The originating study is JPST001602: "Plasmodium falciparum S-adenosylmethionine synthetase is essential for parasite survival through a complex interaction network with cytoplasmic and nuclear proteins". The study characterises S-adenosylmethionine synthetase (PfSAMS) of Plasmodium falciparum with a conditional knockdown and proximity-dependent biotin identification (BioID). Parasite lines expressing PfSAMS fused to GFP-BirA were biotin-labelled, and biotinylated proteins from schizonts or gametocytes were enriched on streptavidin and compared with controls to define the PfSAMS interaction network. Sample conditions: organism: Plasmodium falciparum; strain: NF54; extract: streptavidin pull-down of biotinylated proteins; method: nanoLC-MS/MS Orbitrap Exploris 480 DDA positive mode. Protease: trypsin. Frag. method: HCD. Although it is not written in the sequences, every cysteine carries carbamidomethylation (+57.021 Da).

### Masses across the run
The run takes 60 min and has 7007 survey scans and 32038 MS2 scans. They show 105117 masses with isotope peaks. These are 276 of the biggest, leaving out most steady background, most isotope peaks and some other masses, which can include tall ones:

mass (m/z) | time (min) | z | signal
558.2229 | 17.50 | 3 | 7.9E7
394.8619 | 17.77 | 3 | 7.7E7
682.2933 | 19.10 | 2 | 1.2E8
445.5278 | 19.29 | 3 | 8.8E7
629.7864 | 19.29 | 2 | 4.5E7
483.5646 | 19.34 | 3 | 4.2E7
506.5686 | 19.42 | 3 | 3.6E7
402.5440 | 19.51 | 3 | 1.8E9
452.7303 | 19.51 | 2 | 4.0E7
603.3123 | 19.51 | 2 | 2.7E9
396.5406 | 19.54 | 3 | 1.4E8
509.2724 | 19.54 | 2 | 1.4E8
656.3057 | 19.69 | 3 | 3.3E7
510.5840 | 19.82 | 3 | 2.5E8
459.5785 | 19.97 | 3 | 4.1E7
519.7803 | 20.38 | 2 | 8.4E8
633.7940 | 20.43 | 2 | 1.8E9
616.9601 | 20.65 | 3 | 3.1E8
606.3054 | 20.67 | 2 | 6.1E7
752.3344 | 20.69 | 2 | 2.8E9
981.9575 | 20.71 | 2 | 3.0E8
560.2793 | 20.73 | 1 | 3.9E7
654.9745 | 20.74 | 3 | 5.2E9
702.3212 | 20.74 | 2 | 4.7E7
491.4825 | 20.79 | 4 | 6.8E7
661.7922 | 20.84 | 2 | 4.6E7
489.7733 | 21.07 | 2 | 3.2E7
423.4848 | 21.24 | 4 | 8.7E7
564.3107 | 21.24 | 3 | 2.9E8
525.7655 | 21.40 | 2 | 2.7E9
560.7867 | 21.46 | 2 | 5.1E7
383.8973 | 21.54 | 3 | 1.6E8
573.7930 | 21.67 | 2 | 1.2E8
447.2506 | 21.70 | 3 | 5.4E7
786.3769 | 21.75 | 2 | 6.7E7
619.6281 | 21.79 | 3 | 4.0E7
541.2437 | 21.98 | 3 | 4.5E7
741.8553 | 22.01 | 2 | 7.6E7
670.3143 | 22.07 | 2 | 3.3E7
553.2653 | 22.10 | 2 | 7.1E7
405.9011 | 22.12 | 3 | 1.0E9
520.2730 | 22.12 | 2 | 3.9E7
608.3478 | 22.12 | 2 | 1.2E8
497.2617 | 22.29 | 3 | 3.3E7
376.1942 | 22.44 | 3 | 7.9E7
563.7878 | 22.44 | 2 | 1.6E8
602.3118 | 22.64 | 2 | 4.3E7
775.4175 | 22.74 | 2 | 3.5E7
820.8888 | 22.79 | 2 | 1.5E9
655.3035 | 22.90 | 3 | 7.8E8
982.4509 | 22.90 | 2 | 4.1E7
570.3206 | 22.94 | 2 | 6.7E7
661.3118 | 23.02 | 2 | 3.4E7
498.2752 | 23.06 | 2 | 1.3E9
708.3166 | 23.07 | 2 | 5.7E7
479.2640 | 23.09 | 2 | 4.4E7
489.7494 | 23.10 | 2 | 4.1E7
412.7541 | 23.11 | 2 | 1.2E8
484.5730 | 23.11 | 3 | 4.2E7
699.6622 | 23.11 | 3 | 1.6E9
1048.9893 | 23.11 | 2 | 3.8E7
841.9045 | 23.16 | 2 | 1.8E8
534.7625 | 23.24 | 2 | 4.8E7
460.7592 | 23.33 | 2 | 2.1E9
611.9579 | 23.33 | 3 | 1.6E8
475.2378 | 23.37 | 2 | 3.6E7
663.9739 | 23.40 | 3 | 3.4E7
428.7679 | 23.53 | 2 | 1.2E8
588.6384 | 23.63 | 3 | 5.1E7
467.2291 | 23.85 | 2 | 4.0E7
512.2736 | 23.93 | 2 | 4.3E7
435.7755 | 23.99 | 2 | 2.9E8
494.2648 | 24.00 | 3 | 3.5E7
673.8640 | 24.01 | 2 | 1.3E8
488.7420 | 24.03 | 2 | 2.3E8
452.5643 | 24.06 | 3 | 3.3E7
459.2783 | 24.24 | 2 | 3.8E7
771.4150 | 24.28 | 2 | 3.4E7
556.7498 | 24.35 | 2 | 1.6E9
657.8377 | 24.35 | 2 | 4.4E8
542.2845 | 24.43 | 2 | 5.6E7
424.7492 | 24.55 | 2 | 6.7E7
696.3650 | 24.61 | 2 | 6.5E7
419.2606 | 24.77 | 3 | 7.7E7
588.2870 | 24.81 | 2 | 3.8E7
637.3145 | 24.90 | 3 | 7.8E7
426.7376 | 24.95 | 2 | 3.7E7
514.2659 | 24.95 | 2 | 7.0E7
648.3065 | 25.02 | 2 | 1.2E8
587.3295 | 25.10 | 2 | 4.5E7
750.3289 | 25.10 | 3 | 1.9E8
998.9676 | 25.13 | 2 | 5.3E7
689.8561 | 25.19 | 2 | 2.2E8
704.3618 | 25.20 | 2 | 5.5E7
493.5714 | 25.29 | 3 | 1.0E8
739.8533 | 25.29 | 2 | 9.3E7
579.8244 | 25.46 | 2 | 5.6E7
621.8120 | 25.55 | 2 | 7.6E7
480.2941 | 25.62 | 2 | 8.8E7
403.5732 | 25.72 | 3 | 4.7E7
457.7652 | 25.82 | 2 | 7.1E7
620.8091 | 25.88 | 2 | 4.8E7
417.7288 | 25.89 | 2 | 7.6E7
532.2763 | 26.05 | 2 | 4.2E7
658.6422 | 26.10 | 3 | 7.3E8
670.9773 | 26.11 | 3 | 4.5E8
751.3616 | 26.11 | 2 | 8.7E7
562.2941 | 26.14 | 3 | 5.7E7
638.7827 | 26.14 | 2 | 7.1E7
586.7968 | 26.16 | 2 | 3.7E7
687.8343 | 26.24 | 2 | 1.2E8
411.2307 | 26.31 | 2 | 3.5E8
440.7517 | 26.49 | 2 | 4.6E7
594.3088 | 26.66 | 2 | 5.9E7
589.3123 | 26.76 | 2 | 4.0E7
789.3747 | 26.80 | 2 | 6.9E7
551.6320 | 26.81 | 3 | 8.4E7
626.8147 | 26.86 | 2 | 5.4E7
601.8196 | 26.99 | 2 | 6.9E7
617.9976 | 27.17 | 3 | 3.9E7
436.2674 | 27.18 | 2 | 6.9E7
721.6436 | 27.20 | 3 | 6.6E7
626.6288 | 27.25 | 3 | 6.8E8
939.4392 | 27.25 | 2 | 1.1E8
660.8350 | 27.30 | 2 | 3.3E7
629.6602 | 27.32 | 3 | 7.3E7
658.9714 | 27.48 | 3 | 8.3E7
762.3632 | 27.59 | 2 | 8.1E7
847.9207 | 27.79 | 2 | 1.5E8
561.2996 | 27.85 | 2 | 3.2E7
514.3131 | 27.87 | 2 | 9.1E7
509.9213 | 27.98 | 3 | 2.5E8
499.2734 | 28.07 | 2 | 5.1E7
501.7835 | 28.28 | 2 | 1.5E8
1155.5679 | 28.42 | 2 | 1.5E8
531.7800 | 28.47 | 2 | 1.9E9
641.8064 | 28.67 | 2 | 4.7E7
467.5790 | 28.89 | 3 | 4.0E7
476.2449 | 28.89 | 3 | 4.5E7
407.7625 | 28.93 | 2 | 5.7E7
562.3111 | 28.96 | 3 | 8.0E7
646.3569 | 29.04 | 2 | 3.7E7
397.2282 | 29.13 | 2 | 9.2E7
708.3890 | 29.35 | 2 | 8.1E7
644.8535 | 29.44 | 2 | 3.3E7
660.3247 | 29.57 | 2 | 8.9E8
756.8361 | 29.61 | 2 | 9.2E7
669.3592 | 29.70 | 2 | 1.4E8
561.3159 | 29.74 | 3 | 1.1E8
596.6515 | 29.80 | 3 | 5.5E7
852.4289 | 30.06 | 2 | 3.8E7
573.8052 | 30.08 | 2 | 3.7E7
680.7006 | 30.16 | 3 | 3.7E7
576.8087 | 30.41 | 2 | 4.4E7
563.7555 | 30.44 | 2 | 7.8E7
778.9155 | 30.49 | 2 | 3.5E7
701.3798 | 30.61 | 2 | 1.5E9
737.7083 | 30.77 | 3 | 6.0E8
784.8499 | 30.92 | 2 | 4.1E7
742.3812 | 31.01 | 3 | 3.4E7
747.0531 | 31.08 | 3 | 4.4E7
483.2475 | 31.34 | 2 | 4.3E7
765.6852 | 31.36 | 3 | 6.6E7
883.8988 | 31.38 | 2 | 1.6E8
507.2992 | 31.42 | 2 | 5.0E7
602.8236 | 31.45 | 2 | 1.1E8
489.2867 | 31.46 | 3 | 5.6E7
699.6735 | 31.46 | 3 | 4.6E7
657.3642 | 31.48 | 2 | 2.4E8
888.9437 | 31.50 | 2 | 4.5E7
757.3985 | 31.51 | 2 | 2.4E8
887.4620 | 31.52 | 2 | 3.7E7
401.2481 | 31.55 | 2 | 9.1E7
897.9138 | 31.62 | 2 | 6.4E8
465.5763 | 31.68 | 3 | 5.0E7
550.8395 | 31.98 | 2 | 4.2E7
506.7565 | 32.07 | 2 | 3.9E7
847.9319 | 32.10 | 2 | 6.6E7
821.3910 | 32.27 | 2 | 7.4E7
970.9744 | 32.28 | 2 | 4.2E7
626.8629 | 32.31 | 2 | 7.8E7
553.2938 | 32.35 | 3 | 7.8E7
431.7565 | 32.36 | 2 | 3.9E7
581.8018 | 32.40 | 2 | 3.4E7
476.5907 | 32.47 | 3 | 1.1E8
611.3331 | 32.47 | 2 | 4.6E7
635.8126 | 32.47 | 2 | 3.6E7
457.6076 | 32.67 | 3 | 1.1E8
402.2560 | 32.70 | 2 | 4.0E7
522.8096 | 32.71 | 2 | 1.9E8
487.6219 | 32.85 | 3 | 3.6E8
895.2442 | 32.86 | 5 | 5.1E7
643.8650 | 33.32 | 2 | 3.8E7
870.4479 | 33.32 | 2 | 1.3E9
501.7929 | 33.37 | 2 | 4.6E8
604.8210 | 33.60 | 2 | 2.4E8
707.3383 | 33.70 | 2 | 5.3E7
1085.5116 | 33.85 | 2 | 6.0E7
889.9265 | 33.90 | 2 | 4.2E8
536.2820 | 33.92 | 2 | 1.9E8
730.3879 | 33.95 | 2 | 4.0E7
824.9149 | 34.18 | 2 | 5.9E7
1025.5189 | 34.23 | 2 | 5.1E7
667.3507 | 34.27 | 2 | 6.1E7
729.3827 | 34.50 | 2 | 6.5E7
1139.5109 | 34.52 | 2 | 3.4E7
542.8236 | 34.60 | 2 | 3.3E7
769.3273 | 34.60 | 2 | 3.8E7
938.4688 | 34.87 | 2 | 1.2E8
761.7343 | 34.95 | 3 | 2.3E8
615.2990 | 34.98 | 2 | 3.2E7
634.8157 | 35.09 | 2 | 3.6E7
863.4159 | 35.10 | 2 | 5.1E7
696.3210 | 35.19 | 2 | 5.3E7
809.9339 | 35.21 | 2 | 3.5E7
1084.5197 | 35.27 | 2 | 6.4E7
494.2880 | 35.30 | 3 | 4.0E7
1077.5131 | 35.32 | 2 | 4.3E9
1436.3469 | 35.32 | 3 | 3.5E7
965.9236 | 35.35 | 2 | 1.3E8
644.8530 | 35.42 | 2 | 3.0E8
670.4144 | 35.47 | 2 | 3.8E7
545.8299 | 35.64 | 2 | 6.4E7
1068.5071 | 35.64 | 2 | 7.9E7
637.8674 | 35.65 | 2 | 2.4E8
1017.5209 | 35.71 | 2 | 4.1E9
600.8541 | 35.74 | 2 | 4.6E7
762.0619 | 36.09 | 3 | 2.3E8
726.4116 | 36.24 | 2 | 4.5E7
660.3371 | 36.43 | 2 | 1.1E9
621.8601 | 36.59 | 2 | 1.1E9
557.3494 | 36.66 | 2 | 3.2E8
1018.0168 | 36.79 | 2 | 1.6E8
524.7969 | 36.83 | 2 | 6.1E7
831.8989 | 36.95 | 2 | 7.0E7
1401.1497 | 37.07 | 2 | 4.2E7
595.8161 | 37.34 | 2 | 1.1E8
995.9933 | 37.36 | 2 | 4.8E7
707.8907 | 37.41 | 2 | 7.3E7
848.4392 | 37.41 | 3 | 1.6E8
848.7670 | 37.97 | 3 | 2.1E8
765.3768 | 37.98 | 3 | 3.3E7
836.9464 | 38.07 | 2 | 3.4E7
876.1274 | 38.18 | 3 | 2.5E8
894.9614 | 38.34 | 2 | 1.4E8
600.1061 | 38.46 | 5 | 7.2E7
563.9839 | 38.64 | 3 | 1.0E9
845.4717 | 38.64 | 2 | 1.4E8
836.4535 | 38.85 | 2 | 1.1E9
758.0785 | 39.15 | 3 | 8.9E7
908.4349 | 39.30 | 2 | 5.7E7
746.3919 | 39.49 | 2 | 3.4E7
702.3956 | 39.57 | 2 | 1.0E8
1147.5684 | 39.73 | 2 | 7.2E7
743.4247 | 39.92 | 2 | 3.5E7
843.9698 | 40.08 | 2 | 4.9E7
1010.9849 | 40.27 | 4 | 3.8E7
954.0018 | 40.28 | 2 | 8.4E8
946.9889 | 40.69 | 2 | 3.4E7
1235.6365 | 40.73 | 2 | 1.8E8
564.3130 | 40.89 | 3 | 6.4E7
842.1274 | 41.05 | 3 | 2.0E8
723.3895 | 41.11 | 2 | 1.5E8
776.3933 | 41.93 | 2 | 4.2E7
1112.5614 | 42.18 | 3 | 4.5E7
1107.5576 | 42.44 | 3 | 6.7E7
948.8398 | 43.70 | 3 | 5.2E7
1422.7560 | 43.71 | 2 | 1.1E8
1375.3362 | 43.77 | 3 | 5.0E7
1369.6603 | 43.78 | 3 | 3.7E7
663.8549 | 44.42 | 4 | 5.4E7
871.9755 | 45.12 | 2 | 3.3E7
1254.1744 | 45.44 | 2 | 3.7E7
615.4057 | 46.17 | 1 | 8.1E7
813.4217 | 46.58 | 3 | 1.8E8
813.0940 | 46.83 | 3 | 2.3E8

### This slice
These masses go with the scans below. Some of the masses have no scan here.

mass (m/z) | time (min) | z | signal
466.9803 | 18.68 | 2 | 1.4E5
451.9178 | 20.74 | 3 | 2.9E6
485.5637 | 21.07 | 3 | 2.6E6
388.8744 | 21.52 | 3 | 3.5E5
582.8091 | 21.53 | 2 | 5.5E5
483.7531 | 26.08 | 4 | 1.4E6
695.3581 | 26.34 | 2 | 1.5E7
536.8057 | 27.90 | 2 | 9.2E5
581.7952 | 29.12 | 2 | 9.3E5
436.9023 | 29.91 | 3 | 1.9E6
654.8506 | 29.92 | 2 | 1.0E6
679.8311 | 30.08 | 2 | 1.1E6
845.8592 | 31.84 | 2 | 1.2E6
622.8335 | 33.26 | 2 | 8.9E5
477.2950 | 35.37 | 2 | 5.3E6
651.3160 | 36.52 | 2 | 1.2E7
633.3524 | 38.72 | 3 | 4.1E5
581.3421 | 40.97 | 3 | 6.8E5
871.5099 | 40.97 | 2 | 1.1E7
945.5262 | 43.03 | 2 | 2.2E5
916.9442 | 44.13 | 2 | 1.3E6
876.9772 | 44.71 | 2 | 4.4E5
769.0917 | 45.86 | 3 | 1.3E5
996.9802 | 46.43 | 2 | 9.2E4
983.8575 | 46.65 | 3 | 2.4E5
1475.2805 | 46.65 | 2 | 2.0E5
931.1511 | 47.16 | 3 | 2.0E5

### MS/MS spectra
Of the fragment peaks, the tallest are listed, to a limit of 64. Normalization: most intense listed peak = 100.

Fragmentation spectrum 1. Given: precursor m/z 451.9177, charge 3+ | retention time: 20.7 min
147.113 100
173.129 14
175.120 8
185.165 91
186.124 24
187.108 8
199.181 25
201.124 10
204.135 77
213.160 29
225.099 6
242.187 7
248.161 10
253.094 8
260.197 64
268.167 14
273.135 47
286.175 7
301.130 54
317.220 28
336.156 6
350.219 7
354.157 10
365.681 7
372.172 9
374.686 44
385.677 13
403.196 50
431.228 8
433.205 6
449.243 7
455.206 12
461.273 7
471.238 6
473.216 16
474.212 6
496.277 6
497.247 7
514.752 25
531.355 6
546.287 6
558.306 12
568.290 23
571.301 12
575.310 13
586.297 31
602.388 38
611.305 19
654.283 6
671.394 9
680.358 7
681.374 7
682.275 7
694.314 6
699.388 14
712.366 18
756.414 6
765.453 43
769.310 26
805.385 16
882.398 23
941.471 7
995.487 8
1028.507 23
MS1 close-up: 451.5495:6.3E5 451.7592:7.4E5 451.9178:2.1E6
Proposed peptide: VLISTQHAEDIK (99%)
Peak assignments: 147.113 y1 | 260.197 y2 | 575.310 y5 | 712.366 y6 | 941.471 y8 | 471.238 y8^2+ | 1028.507 y9 | 514.752 y9^2+ | 571.301 y10^2+ | 213.160 b2 | 242.187 y2-18 | 185.165 a2

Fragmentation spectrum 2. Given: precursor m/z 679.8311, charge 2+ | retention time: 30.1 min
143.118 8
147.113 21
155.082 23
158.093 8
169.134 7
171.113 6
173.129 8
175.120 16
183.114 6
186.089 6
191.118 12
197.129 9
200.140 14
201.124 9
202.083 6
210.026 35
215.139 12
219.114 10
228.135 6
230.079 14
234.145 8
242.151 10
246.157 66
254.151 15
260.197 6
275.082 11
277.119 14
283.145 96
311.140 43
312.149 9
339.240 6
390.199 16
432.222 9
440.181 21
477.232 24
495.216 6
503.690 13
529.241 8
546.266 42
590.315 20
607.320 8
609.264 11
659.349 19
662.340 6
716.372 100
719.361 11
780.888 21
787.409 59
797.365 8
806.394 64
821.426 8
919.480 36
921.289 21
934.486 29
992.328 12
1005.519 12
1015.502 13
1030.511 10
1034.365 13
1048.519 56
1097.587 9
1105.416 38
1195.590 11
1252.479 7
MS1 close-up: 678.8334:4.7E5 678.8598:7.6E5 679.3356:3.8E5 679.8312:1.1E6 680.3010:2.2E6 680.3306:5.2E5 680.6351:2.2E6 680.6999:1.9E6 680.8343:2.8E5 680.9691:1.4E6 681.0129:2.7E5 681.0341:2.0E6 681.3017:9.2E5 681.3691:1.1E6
Proposed peptide: YFEISELSGGEK (99%)
Peak assignments: 147.113 y1 | 390.199 y4 | 477.232 y5 | 590.315 y6 | 719.361 y7 | 806.394 y8 | 919.480 y9 | 1048.519 y10 | 1195.590 y11 | 311.140 b2 | 440.181 b3 | 1030.511 y10-18 | 283.145 a2 | 202.083 internal-SGG

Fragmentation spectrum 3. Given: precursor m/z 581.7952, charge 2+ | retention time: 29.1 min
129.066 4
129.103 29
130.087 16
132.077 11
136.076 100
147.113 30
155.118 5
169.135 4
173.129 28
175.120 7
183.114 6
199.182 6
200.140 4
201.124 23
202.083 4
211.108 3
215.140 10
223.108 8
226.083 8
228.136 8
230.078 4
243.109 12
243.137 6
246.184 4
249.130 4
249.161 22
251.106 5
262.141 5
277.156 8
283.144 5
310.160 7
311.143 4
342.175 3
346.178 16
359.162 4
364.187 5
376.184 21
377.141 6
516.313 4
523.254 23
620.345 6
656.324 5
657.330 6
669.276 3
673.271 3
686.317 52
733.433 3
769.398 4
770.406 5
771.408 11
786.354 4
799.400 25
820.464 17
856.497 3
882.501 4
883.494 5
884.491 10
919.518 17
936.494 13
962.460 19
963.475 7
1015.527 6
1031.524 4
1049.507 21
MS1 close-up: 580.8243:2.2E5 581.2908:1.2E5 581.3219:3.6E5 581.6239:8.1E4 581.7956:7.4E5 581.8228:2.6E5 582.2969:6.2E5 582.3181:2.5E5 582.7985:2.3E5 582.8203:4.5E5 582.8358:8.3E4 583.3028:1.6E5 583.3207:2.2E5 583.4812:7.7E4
Proposed peptide: LSYIYFNDK (99%)
Peak assignments: 147.113 y1 | 262.141 y2 | 376.184 y3 | 523.254 y4 | 686.317 y5 | 799.400 y6 | 962.460 y7 | 201.124 b2 | 364.187 b3 | 129.103 y1-18 | 130.087 y1-17 | 183.114 b2-18 | 346.178 b3-18 | 769.398 b6-18 | 173.129 a2 | 202.083 internal-ND-28 | 223.108 internal-SY-28 | 230.078 internal-ND | 249.161 internal-YI-28 | 251.106 internal-SY | 277.156 internal-YI | 136.076 imm Y
Probably mixed in: NQVSLTCLVK (2+, m/z 581.32): 243.109 b2 | 246.184 y2 | 620.345 y5 | 733.433 y6 | 820.464 y7 | 1015.527 b9

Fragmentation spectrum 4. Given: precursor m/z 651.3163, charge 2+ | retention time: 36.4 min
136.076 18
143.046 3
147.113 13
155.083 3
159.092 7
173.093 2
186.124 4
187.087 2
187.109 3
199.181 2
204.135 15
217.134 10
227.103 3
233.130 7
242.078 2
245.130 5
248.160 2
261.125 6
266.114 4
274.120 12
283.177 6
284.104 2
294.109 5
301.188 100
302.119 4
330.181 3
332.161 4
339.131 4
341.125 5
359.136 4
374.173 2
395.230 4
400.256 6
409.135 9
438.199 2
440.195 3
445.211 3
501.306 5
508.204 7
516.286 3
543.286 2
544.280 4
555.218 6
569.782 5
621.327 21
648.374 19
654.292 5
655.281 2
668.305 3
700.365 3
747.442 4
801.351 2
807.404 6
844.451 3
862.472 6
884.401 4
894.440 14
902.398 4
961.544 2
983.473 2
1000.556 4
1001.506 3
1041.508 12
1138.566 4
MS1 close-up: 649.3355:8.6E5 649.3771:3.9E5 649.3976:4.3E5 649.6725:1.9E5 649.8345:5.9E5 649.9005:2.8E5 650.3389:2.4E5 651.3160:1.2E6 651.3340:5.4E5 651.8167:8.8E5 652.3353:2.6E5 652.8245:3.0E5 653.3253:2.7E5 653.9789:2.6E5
Proposed peptide: YPFSWPEFTK (99%)
Peak assignments: 147.113 y1 | 248.160 y2 | 395.230 y3 | 621.327 y5 | 807.404 y6 | 894.440 y7 | 1041.508 y8 | 1138.566 y9 | 569.782 y9^2+ | 261.125 b2 | 233.130 a2 | 332.161 internal-PFS | 374.173 internal-PEF | 136.076 imm Y | 159.092 imm W

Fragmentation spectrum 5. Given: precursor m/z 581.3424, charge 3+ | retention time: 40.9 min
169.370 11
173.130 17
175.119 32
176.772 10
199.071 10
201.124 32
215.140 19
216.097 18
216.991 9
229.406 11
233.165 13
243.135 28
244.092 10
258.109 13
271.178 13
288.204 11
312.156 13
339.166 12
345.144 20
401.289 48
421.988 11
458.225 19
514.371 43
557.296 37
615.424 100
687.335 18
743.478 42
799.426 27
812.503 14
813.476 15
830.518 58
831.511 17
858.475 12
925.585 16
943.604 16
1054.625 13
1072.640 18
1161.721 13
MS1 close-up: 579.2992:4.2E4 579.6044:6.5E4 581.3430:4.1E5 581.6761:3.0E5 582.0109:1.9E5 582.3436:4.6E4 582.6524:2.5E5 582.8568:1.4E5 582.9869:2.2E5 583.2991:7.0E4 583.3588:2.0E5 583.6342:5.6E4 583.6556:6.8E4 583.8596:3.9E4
Proposed peptide: LSEQVLELSQTILIR (99%)
Peak assignments: 175.119 y1 | 288.204 y2 | 401.289 y3 | 514.371 y4 | 615.424 y5 | 743.478 y6 | 830.518 y7 | 943.604 y8 | 1072.640 y9 | 201.124 b2 | 458.225 b4 | 557.296 b5 | 799.426 b7 | 271.178 y2-17 | 812.503 y7-18 | 813.476 y7-17 | 925.585 y8-18 | 1054.625 y9-18 | 312.156 b3-18 | 173.130 a2 | 215.140 internal-TI | 216.097 internal-SQ | 243.135 internal-LE | 258.109 internal-EQ | 345.144 internal-SEQ

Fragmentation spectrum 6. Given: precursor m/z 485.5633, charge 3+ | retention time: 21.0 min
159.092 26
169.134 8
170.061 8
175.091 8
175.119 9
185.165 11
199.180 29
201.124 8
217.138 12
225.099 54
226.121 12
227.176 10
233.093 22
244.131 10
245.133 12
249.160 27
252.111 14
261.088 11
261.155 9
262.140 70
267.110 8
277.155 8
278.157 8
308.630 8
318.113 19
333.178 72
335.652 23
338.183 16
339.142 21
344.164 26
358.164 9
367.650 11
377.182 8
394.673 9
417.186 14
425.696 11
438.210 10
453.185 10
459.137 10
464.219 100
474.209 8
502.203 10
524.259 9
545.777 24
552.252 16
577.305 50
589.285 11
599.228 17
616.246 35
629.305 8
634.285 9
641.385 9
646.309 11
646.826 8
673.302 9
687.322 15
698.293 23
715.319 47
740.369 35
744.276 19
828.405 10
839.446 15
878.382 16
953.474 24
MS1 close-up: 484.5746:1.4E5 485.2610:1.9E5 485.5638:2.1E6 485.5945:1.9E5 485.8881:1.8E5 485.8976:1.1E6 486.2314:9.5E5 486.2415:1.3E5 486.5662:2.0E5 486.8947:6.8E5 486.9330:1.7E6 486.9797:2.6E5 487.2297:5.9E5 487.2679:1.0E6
Proposed peptide: YNSHNVYIMADK (99%)
Peak assignments: 262.140 y2 | 333.178 y3 | 464.219 y4 | 577.305 y5 | 740.369 y6 | 839.446 y7 | 953.474 y8 | 545.777 y9^2+ | 589.285 y10^2+ | 646.309 y11^2+ | 502.203 b4 | 616.246 b5 | 308.630 b5^2+ | 715.319 b6 | 358.164 b6^2+ | 878.382 b7 | 244.131 y2-18 | 261.088 b2-17 | 599.228 b5-17 | 698.293 b6-17 | 474.209 a4 | 687.322 a6 | 217.138 internal-IM-28 | 225.099 internal-SH | 245.133 internal-IM | 249.160 internal-YI-28 | 252.111 internal-HN | 277.155 internal-YI | 318.113 internal-MAD | 339.142 internal-NSH | 377.182 internal-NVY | 438.210 internal-SHNV | 453.185 internal-NSHN

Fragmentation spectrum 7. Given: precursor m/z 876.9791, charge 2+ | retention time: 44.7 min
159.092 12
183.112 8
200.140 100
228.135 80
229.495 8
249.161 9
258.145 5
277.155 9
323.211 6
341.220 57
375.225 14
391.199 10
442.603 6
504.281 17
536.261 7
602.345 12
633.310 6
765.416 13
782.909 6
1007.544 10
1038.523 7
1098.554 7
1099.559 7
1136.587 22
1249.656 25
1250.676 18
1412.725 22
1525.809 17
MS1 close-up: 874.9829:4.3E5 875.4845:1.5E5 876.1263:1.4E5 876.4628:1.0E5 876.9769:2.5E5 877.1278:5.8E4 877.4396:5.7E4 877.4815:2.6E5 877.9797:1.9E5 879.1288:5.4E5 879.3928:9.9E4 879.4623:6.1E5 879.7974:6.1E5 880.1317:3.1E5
Proposed peptide: NILYIEELYNIVEK (99%)
Peak assignments: 375.225 y3 | 602.345 y5 | 765.416 y6 | 1007.544 y8 | 1136.587 y9 | 1249.656 y10 | 1412.725 y11 | 1525.809 y12 | 228.135 b2 | 341.220 b3 | 504.281 b4 | 258.145 y2-18 | 323.211 b3-18 | 200.140 a2 | 249.161 internal-LY-28 | 277.155 internal-LY | 391.199 internal-LYN

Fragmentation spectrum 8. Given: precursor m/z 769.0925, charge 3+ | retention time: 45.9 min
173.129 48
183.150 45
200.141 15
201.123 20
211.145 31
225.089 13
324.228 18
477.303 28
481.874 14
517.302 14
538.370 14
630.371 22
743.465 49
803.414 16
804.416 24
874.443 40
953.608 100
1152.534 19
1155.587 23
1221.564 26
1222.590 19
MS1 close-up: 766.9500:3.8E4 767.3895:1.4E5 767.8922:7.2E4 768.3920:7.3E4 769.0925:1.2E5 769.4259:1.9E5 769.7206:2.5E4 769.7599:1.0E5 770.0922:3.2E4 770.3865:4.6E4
Proposed peptide: LIHFYEAYDSLPLLIEQLK (90%)
Peak assignments: 517.302 y4 | 630.371 y5 | 743.465 y6 | 953.608 y8 | 477.303 y8^2+ | 803.414 b6 | 874.443 b7 | 1152.534 b9 | 1221.564 b10-18 | 173.129 internal-SL-28 | 183.150 internal-LP-28 | 201.123 internal-SL | 211.145 internal-LP | 324.228 internal-LPL

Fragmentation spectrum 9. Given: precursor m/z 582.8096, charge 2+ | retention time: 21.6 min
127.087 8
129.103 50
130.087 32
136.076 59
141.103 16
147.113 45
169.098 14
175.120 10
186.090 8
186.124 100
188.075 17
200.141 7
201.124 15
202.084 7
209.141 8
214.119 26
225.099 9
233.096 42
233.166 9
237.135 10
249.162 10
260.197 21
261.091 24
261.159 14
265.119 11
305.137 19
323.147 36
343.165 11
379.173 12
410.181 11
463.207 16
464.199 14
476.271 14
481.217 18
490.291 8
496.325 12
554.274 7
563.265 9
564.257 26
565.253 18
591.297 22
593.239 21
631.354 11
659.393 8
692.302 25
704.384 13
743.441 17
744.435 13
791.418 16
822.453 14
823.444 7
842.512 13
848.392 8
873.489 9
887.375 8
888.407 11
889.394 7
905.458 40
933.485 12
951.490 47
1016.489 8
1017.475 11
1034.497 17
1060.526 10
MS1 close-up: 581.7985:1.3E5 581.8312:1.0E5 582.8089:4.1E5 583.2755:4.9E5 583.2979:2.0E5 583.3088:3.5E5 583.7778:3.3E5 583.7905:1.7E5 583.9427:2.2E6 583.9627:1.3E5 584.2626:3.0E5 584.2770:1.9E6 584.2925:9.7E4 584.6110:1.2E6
Proposed peptide: NVEYYHVIK (99%)
Peak assignments: 147.113 y1 | 260.197 y2 | 496.325 y4 | 659.393 y5 | 822.453 y6 | 951.490 y7 | 214.119 b2 | 343.165 b3 | 129.103 y1-18 | 130.087 y1-17 | 933.485 y7-18 | 186.124 a2 | 563.265 internal-YYHV | 593.239 internal-EYYH | 136.076 imm Y
Probably mixed in: MENSIDSELK (2+, m/z 583.28): 261.091 b2 | 476.271 y4 | 591.297 y5 | 704.384 y6 | 791.418 y7 | 905.458 y8 | 1034.497 y9

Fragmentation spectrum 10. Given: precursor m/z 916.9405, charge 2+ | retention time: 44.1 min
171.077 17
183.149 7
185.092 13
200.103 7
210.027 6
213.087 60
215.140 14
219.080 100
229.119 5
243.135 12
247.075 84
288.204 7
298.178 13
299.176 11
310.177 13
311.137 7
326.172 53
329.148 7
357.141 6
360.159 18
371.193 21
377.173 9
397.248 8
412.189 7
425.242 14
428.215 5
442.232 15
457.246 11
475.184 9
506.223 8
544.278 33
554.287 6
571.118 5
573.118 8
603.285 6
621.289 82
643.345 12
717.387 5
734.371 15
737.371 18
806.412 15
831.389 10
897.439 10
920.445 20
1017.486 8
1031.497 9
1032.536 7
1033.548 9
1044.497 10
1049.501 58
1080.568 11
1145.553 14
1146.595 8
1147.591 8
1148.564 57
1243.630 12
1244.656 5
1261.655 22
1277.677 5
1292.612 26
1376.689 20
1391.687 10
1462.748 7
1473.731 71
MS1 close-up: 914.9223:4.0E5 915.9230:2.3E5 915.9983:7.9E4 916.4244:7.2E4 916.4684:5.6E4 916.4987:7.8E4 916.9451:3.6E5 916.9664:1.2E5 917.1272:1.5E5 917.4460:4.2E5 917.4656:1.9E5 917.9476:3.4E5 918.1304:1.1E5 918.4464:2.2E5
Proposed peptide: DMLPDIVENYVSFYK (90%)
Peak assignments: 310.177 y2 | 457.246 y3 | 544.278 y4 | 643.345 y5 | 806.412 y6 | 920.445 y7 | 1049.501 y8 | 1148.564 y9 | 1261.655 y10 | 1376.689 y11 | 1473.731 y12 | 737.371 y12^2+ | 247.075 b2 | 360.159 b3 | 1243.630 y10-18 | 219.080 a2 | 185.092 internal-PD-28 | 213.087 internal-PD | 229.119 internal-DI | 326.172 internal-LPD | 425.242 internal-PDIV | 506.223 internal-VENY | 554.287 internal-PDIVE

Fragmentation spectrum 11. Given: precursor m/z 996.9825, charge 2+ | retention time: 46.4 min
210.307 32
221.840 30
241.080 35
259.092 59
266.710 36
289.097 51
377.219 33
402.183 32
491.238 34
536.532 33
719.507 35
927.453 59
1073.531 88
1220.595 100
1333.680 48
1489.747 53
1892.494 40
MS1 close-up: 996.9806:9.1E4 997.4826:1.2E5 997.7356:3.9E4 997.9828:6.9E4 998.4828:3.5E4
Proposed peptide: EELCQLFFFNEFIEK (90%)
Peak assignments: 1073.531 y8 | 1220.595 y9 | 1333.680 y10 | 259.092 b2 | 241.080 b2-18 | 289.097 internal-CQ | 402.183 internal-LCQ

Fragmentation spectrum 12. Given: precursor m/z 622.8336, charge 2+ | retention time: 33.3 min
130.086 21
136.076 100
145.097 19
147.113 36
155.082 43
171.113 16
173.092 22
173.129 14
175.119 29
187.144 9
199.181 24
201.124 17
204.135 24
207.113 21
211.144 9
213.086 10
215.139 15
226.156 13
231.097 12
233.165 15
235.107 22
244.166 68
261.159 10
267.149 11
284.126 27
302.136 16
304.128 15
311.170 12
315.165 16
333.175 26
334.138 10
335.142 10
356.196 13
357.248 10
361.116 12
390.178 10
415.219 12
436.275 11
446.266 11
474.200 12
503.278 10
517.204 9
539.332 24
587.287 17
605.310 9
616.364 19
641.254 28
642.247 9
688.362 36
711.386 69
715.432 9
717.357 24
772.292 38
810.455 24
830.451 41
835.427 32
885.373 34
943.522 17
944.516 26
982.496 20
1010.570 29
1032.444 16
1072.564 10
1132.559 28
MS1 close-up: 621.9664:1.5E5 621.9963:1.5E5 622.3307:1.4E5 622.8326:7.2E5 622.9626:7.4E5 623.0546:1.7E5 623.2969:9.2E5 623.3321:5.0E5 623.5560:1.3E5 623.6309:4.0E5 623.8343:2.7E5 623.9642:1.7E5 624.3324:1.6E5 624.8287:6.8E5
Proposed peptide: ATELLNDMLPK (99%)
Peak assignments: 147.113 y1 | 244.166 y2 | 357.248 y3 | 717.357 y6 | 830.451 y7 | 943.522 y8 | 1072.564 y9 | 173.092 b2 | 302.136 b3 | 415.219 b4 | 130.086 y1-17 | 226.156 y2-18 | 155.082 b2-18 | 284.126 b3-18 | 145.097 a2 | 361.116 internal-NDM | 474.200 internal-LNDM
Probably mixed in: TEHGSEMLFFGNAIEGK (3+, m/z 622.96): 204.135 y2 | 231.097 b2 | 333.175 y3 | 641.254 b6 | 688.362 y7 | 772.292 b7 | 835.427 y8 | 885.373 b8 | 982.496 y9 | 1032.444 b9

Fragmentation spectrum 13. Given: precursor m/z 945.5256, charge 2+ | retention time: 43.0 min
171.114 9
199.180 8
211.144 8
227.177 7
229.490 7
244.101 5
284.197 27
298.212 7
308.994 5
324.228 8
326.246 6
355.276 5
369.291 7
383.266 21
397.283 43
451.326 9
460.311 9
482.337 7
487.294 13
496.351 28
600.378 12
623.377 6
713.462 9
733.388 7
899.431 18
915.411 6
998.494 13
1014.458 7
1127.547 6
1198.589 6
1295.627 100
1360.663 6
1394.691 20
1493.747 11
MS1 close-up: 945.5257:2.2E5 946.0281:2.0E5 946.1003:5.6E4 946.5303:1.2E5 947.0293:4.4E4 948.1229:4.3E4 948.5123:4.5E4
Proposed peptide: VALLVVPAEVGGFEGAFSK (99%)
Peak assignments: 899.431 y9 | 998.494 y10 | 1127.547 y11 | 1198.589 y12 | 1295.627 y13 | 1394.691 y14 | 1493.747 y15 | 171.114 b2 | 284.197 b3 | 397.283 b4 | 496.351 b5 | 199.180 internal-LL-28 | 227.177 internal-LL | 298.212 internal-ALL | 326.246 internal-LLV

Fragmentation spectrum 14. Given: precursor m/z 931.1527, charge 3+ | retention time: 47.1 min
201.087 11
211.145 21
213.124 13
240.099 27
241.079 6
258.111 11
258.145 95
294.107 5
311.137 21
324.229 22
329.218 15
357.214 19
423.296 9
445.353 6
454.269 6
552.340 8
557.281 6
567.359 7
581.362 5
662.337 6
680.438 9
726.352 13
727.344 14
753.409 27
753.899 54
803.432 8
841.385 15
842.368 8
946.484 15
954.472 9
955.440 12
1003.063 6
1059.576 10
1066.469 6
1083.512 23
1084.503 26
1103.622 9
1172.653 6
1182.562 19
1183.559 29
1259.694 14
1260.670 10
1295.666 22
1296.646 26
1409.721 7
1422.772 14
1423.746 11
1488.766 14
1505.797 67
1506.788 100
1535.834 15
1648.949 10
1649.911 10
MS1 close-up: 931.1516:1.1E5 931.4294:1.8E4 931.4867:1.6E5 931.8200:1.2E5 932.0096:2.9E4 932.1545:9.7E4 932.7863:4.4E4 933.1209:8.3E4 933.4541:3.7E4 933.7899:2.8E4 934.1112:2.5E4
Proposed peptide: EQAEETVENIILYSLLGNIKEEEK (90%)
Peak assignments: 662.337 y5 | 946.484 y8 | 1059.576 y9 | 1172.653 y10 | 1259.694 y11 | 1422.772 y12 | 1535.834 y13 | 1648.949 y14 | 1003.063 y17^2+ | 258.111 b2 | 258.145 y2-18 | 240.099 b2-18 | 241.079 b2-17 | 311.137 b3-18

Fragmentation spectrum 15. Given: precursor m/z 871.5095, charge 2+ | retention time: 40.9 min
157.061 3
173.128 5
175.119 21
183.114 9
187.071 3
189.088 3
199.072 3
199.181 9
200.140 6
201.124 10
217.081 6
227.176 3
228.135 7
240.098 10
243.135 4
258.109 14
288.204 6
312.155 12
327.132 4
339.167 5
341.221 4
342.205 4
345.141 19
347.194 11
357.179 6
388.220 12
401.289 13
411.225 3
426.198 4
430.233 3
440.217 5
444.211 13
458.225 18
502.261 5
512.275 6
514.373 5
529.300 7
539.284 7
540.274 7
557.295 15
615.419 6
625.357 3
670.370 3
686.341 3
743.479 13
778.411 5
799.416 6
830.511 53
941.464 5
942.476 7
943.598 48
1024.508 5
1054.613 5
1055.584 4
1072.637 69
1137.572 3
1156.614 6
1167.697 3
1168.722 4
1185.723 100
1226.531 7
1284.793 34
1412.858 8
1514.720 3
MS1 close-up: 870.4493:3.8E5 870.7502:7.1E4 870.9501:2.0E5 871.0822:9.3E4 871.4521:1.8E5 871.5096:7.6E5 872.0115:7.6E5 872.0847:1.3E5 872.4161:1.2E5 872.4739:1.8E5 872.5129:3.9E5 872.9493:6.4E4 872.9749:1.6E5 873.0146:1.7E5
Same neutral mass as scan 5, in a different charge state and at about the same time. The peaks in common include scan 5's y2, y3, y4, y5, y6, y7, y8 and y9.
Proposed peptide: LSEQVLELSQTILIR (99%)
Peak assignments: 175.119 y1 | 288.204 y2 | 401.289 y3 | 514.373 y4 | 615.419 y5 | 743.479 y6 | 830.511 y7 | 943.598 y8 | 1072.637 y9 | 1185.723 y10 | 1284.793 y11 | 1412.858 y12 | 201.124 b2 | 458.225 b4 | 557.295 b5 | 799.416 b7 | 183.114 b2-18 | 312.155 b3-18 | 440.217 b4-18 | 539.284 b5-18 | 173.128 a2 | 430.233 a4 | 529.300 a5 | 189.088 internal-SE-28 | 199.072 internal-SE-18 | 200.140 internal-QV-28 | 217.081 internal-SE | 228.135 internal-QV | 240.098 internal-EQ-18 | 243.135 internal-LE | 258.109 internal-EQ | 327.132 internal-SEQ-18 | 339.167 internal-EQV-18 | 341.221 internal-QVL | 345.141 internal-SEQ | 357.179 internal-EQV | 444.211 internal-SEQV
Probably mixed in: LLDNETLYYLNPSGK (2+, m/z 870.45): 227.176 b2 | 342.205 b3 | 388.220 y4 | 502.261 y5 | 686.341 b6 | 778.411 y7

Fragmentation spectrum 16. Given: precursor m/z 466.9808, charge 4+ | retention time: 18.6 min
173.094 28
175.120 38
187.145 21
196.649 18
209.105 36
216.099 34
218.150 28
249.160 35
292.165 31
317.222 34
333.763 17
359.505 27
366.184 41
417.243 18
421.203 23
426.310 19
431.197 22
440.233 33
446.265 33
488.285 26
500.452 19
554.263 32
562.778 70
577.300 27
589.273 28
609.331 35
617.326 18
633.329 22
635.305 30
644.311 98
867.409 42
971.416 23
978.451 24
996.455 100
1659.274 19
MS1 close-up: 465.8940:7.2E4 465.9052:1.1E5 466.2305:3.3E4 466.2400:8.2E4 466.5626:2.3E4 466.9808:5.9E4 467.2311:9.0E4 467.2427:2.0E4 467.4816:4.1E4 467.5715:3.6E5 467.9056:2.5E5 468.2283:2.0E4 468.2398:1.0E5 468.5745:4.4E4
Proposed peptide: no confident match

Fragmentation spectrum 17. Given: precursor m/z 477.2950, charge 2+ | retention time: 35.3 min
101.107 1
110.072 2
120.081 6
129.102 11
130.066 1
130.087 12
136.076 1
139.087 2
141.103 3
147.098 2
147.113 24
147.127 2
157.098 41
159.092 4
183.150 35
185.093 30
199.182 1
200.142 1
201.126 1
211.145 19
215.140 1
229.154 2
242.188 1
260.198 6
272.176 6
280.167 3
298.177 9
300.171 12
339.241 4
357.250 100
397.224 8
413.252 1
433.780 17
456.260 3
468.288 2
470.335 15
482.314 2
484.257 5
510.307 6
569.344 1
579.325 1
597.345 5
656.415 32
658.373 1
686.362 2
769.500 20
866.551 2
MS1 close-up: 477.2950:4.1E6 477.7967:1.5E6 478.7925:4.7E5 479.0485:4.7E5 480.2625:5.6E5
Proposed peptide: SPIWIPLK (99%)
Peak assignments: 147.113 y1 | 260.198 y2 | 357.250 y3 | 470.335 y4 | 656.415 y5 | 769.500 y6 | 866.551 y7 | 433.780 y7^2+ | 185.093 b2 | 298.177 b3 | 484.257 b4 | 597.345 b5 | 129.102 y1-18 | 130.087 y1-17 | 242.188 y2-18 | 339.241 y3-18 | 280.167 b3-18 | 579.325 b5-18 | 157.098 a2 | 456.260 a4 | 569.344 a5 | 468.288 p-18^2+ | 183.150 internal-PI-28 | 211.145 internal-PI | 272.176 internal-IW-28 | 300.171 internal-IW | 397.224 internal-PIW | 413.252 internal-IWI | 510.307 internal-PIWI | 101.107 imm K | 159.092 imm W

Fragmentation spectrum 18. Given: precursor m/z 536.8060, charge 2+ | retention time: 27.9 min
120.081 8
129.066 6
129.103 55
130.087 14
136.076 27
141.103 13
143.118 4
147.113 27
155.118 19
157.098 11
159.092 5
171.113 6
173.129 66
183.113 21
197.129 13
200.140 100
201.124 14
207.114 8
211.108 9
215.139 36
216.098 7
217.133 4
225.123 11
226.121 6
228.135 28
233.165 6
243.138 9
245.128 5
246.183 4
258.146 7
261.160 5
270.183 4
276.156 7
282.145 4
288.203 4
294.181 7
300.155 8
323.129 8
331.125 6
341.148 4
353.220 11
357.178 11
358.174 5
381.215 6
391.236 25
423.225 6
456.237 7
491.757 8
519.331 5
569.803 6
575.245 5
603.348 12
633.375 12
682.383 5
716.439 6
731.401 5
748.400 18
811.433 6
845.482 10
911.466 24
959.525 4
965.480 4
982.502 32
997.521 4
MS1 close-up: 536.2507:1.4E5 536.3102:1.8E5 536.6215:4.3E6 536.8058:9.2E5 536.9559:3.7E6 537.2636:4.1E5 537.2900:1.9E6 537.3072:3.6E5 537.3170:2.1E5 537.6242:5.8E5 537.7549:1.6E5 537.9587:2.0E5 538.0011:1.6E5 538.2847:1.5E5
Proposed peptide: LNELSVELR (99%)
Peak assignments: 288.203 y2 | 603.348 y5 | 716.439 y6 | 845.482 y7 | 959.525 y8 | 228.135 b2 | 357.178 b3 | 211.108 b2-17 | 200.140 a2
Probably mixed in: NIEIGVAYDNKPFK (3+, m/z 536.62): 147.113 y1 | 294.181 y2 | 391.236 y3 | 519.331 y4 | 633.375 y5 | 748.400 y6 | 911.466 y7 | 982.502 y8

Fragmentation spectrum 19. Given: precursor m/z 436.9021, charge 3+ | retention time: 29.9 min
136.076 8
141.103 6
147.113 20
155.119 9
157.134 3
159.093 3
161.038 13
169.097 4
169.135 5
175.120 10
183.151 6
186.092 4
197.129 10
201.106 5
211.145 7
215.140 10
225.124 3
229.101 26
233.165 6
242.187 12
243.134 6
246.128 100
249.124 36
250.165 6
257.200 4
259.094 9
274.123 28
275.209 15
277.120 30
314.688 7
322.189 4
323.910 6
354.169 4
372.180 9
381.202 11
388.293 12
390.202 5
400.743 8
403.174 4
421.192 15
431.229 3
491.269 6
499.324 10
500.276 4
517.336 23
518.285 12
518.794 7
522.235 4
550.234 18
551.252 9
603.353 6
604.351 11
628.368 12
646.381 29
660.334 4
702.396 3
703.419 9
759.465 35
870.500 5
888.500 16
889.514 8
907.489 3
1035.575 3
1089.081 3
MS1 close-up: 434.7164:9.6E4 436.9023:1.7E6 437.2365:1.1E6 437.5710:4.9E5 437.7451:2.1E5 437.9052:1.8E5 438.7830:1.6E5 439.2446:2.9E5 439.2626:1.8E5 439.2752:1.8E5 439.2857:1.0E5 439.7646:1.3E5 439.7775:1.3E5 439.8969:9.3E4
Proposed peptide: CIFELEELKK (99%)
Peak assignments: 147.113 y1 | 275.209 y2 | 388.293 y3 | 517.336 y4 | 646.381 y5 | 759.465 y6 | 888.500 y7 | 1035.575 y8 | 274.123 b2 | 421.192 b3 | 550.234 b4 | 257.200 y2-18 | 499.324 y4-18 | 250.165 y4-18^2+ | 628.368 y5-18 | 314.688 y5-18^2+ | 870.500 y7-18 | 246.128 a2 | 431.229 p-17^3+ | 215.140 internal-EL-28 | 225.124 internal-EL-18 | 242.187 internal-LK | 243.134 internal-EL | 249.124 internal-FE-28 | 259.094 internal-EE | 277.120 internal-FE | 354.169 internal-ELE-18 | 372.180 internal-ELE | 390.202 internal-IFE | 500.276 internal-EELK

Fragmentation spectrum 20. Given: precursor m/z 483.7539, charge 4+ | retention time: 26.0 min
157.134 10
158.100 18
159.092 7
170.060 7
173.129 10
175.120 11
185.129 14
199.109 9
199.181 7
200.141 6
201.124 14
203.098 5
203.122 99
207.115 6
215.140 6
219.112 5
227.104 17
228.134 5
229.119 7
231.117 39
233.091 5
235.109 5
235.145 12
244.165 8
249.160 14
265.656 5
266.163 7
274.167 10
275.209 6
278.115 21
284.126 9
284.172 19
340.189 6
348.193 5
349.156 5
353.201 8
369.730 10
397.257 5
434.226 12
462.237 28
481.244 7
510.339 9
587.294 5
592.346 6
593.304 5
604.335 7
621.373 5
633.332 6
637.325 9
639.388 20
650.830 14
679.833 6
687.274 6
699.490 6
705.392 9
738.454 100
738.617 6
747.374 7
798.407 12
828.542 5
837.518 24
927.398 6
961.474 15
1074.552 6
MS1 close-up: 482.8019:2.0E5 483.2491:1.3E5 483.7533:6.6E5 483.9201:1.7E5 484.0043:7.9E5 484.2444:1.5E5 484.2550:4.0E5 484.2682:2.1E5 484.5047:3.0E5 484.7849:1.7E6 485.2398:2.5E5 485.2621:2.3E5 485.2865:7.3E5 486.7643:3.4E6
Proposed peptide: LAYNIGPEIYGHDDVKK (99%)
Peak assignments: 275.209 y2 | 604.335 y5 | 798.407 y7 | 961.474 y8 | 481.244 y8^2+ | 1074.552 y9 | 650.830 y11^2+ | 434.226 y11^3+ | 185.129 b2 | 348.193 b3 | 462.237 b4 | 593.304 y10-18^2+ | 157.134 a2

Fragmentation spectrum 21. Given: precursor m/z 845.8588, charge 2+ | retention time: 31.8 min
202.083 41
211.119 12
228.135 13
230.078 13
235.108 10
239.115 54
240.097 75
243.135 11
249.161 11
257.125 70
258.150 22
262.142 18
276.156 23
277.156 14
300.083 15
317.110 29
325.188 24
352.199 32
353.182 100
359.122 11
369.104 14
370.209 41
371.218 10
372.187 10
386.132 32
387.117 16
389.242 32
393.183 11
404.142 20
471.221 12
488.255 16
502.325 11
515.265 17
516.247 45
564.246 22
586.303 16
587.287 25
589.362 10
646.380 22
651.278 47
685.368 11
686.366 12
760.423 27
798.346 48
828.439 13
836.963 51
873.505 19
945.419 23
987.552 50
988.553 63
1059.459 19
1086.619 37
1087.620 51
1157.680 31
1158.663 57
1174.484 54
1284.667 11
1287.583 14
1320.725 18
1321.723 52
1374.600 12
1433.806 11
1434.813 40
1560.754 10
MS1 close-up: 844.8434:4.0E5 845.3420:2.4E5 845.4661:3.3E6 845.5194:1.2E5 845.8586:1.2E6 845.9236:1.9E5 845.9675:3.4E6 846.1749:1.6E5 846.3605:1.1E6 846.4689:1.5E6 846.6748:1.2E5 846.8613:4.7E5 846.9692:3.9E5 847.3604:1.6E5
Proposed peptide: SNDSIDNFFSGNMDK (99%)
Peak assignments: 262.142 y2 | 393.183 y3 | 564.246 y5 | 651.278 y6 | 798.346 y7 | 945.419 y8 | 1059.459 y9 | 1174.484 y10 | 1287.583 y11 | 1374.600 y12 | 202.083 b2 | 317.110 b3 | 404.142 b4 | 300.083 b3-17 | 386.132 b4-18 | 387.117 b4-17
Probably mixed in: QQLYAVNLNGSIIEK (2+, m/z 845.47): 257.125 b2 | 276.156 y2 | 370.209 b3 | 389.242 y3 | 502.325 y4 | 646.380 y6 | 760.423 y7 | 873.505 y8 | 987.552 y9 | 1086.619 y10 | 1320.725 y12 | 1433.806 y13

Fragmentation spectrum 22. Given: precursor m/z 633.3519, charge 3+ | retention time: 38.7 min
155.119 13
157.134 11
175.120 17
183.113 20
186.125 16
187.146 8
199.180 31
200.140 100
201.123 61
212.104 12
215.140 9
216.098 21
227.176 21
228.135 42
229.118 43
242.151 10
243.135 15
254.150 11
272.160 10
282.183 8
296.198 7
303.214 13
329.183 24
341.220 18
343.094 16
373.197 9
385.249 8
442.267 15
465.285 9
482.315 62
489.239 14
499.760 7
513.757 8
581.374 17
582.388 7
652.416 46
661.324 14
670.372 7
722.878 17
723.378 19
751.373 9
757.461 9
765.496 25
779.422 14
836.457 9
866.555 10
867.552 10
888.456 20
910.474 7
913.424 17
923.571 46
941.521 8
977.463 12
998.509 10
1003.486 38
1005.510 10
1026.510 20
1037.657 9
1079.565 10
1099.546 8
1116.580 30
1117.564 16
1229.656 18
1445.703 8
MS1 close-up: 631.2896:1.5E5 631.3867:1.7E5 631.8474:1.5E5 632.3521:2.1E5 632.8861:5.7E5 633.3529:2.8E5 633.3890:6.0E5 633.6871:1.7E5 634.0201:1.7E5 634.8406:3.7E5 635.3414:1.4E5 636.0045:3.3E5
Proposed peptide: NLIISQLIDNINEDRK (99%)
Peak assignments: 303.214 y2 | 661.324 y5 | 888.456 y7 | 1003.486 y8 | 1116.580 y9 | 1229.656 y10 | 722.878 y12^2+ | 779.422 y13^2+ | 228.135 b2 | 341.220 b3 | 1099.546 y9-17 | 200.140 a2 | 329.183 internal-ISQ | 442.267 internal-IISQ | 723.378 y12^2+ isotope
Probably mixed in: DLIGTIAVPPLR (2+, m/z 632.89): 175.120 y1 | 229.118 b2 | 482.315 y4 | 652.416 y6 | 866.555 y8 | 923.571 y9

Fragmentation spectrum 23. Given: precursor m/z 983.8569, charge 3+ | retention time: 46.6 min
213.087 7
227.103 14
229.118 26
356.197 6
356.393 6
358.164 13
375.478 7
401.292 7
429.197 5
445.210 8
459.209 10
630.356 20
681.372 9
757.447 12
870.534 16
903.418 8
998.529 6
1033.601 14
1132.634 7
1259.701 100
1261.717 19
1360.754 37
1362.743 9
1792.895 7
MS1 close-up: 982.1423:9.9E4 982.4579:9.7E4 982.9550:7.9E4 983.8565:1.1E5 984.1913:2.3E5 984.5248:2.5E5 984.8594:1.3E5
Proposed peptide: DIETPTYTILTNNITPEYINLELLR (90%)
Peak assignments: 401.292 y3 | 757.447 y6 | 870.534 y7 | 1033.601 y8 | 1259.701 y10 | 630.356 y10^2+ | 1360.754 y11 | 229.118 b2 | 358.164 b3 | 459.209 b4 | 903.418 b8-18 | 227.103 internal-PE | 429.197 internal-ETPT

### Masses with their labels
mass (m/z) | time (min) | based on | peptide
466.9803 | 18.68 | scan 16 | unknown
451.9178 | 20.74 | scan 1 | VLISTQHAEDIK
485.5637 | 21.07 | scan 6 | YNSHNVYIMADK
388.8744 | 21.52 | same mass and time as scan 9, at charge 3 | NVEYYHVIK
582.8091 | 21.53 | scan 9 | NVEYYHVIK
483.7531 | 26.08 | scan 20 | LAYNIGPEIYGHDDVKK
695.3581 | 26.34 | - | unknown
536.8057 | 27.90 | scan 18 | LNELSVELR
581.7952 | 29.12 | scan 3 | LSYIYFNDK
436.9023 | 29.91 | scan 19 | CIFELEELKK
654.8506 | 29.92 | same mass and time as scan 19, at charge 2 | CIFELEELKK
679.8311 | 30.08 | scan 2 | YFEISELSGGEK
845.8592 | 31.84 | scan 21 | SNDSIDNFFSGNMDK
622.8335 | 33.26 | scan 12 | ATELLNDMLPK
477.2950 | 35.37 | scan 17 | SPIWIPLK
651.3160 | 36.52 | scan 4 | YPFSWPEFTK
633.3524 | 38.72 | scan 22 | NLIISQLIDNINEDRK
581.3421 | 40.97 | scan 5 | LSEQVLELSQTILIR
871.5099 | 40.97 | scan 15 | LSEQVLELSQTILIR
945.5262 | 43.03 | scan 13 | VALLVVPAEVGGFEGAFSK
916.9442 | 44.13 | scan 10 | DMLPDIVENYVSFYK
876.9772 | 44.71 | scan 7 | NILYIEELYNIVEK
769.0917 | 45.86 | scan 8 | LIHFYEAYDSLPLLIEQLK
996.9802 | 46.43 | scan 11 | EELCQLFFFNEFIEK
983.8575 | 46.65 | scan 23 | DIETPTYTILTNNITPEYINLELLR
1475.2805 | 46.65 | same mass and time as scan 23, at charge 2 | DIETPTYTILTNNITPEYINLELLR
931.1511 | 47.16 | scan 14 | EQAEETVENIILYSLLGNIKEEEK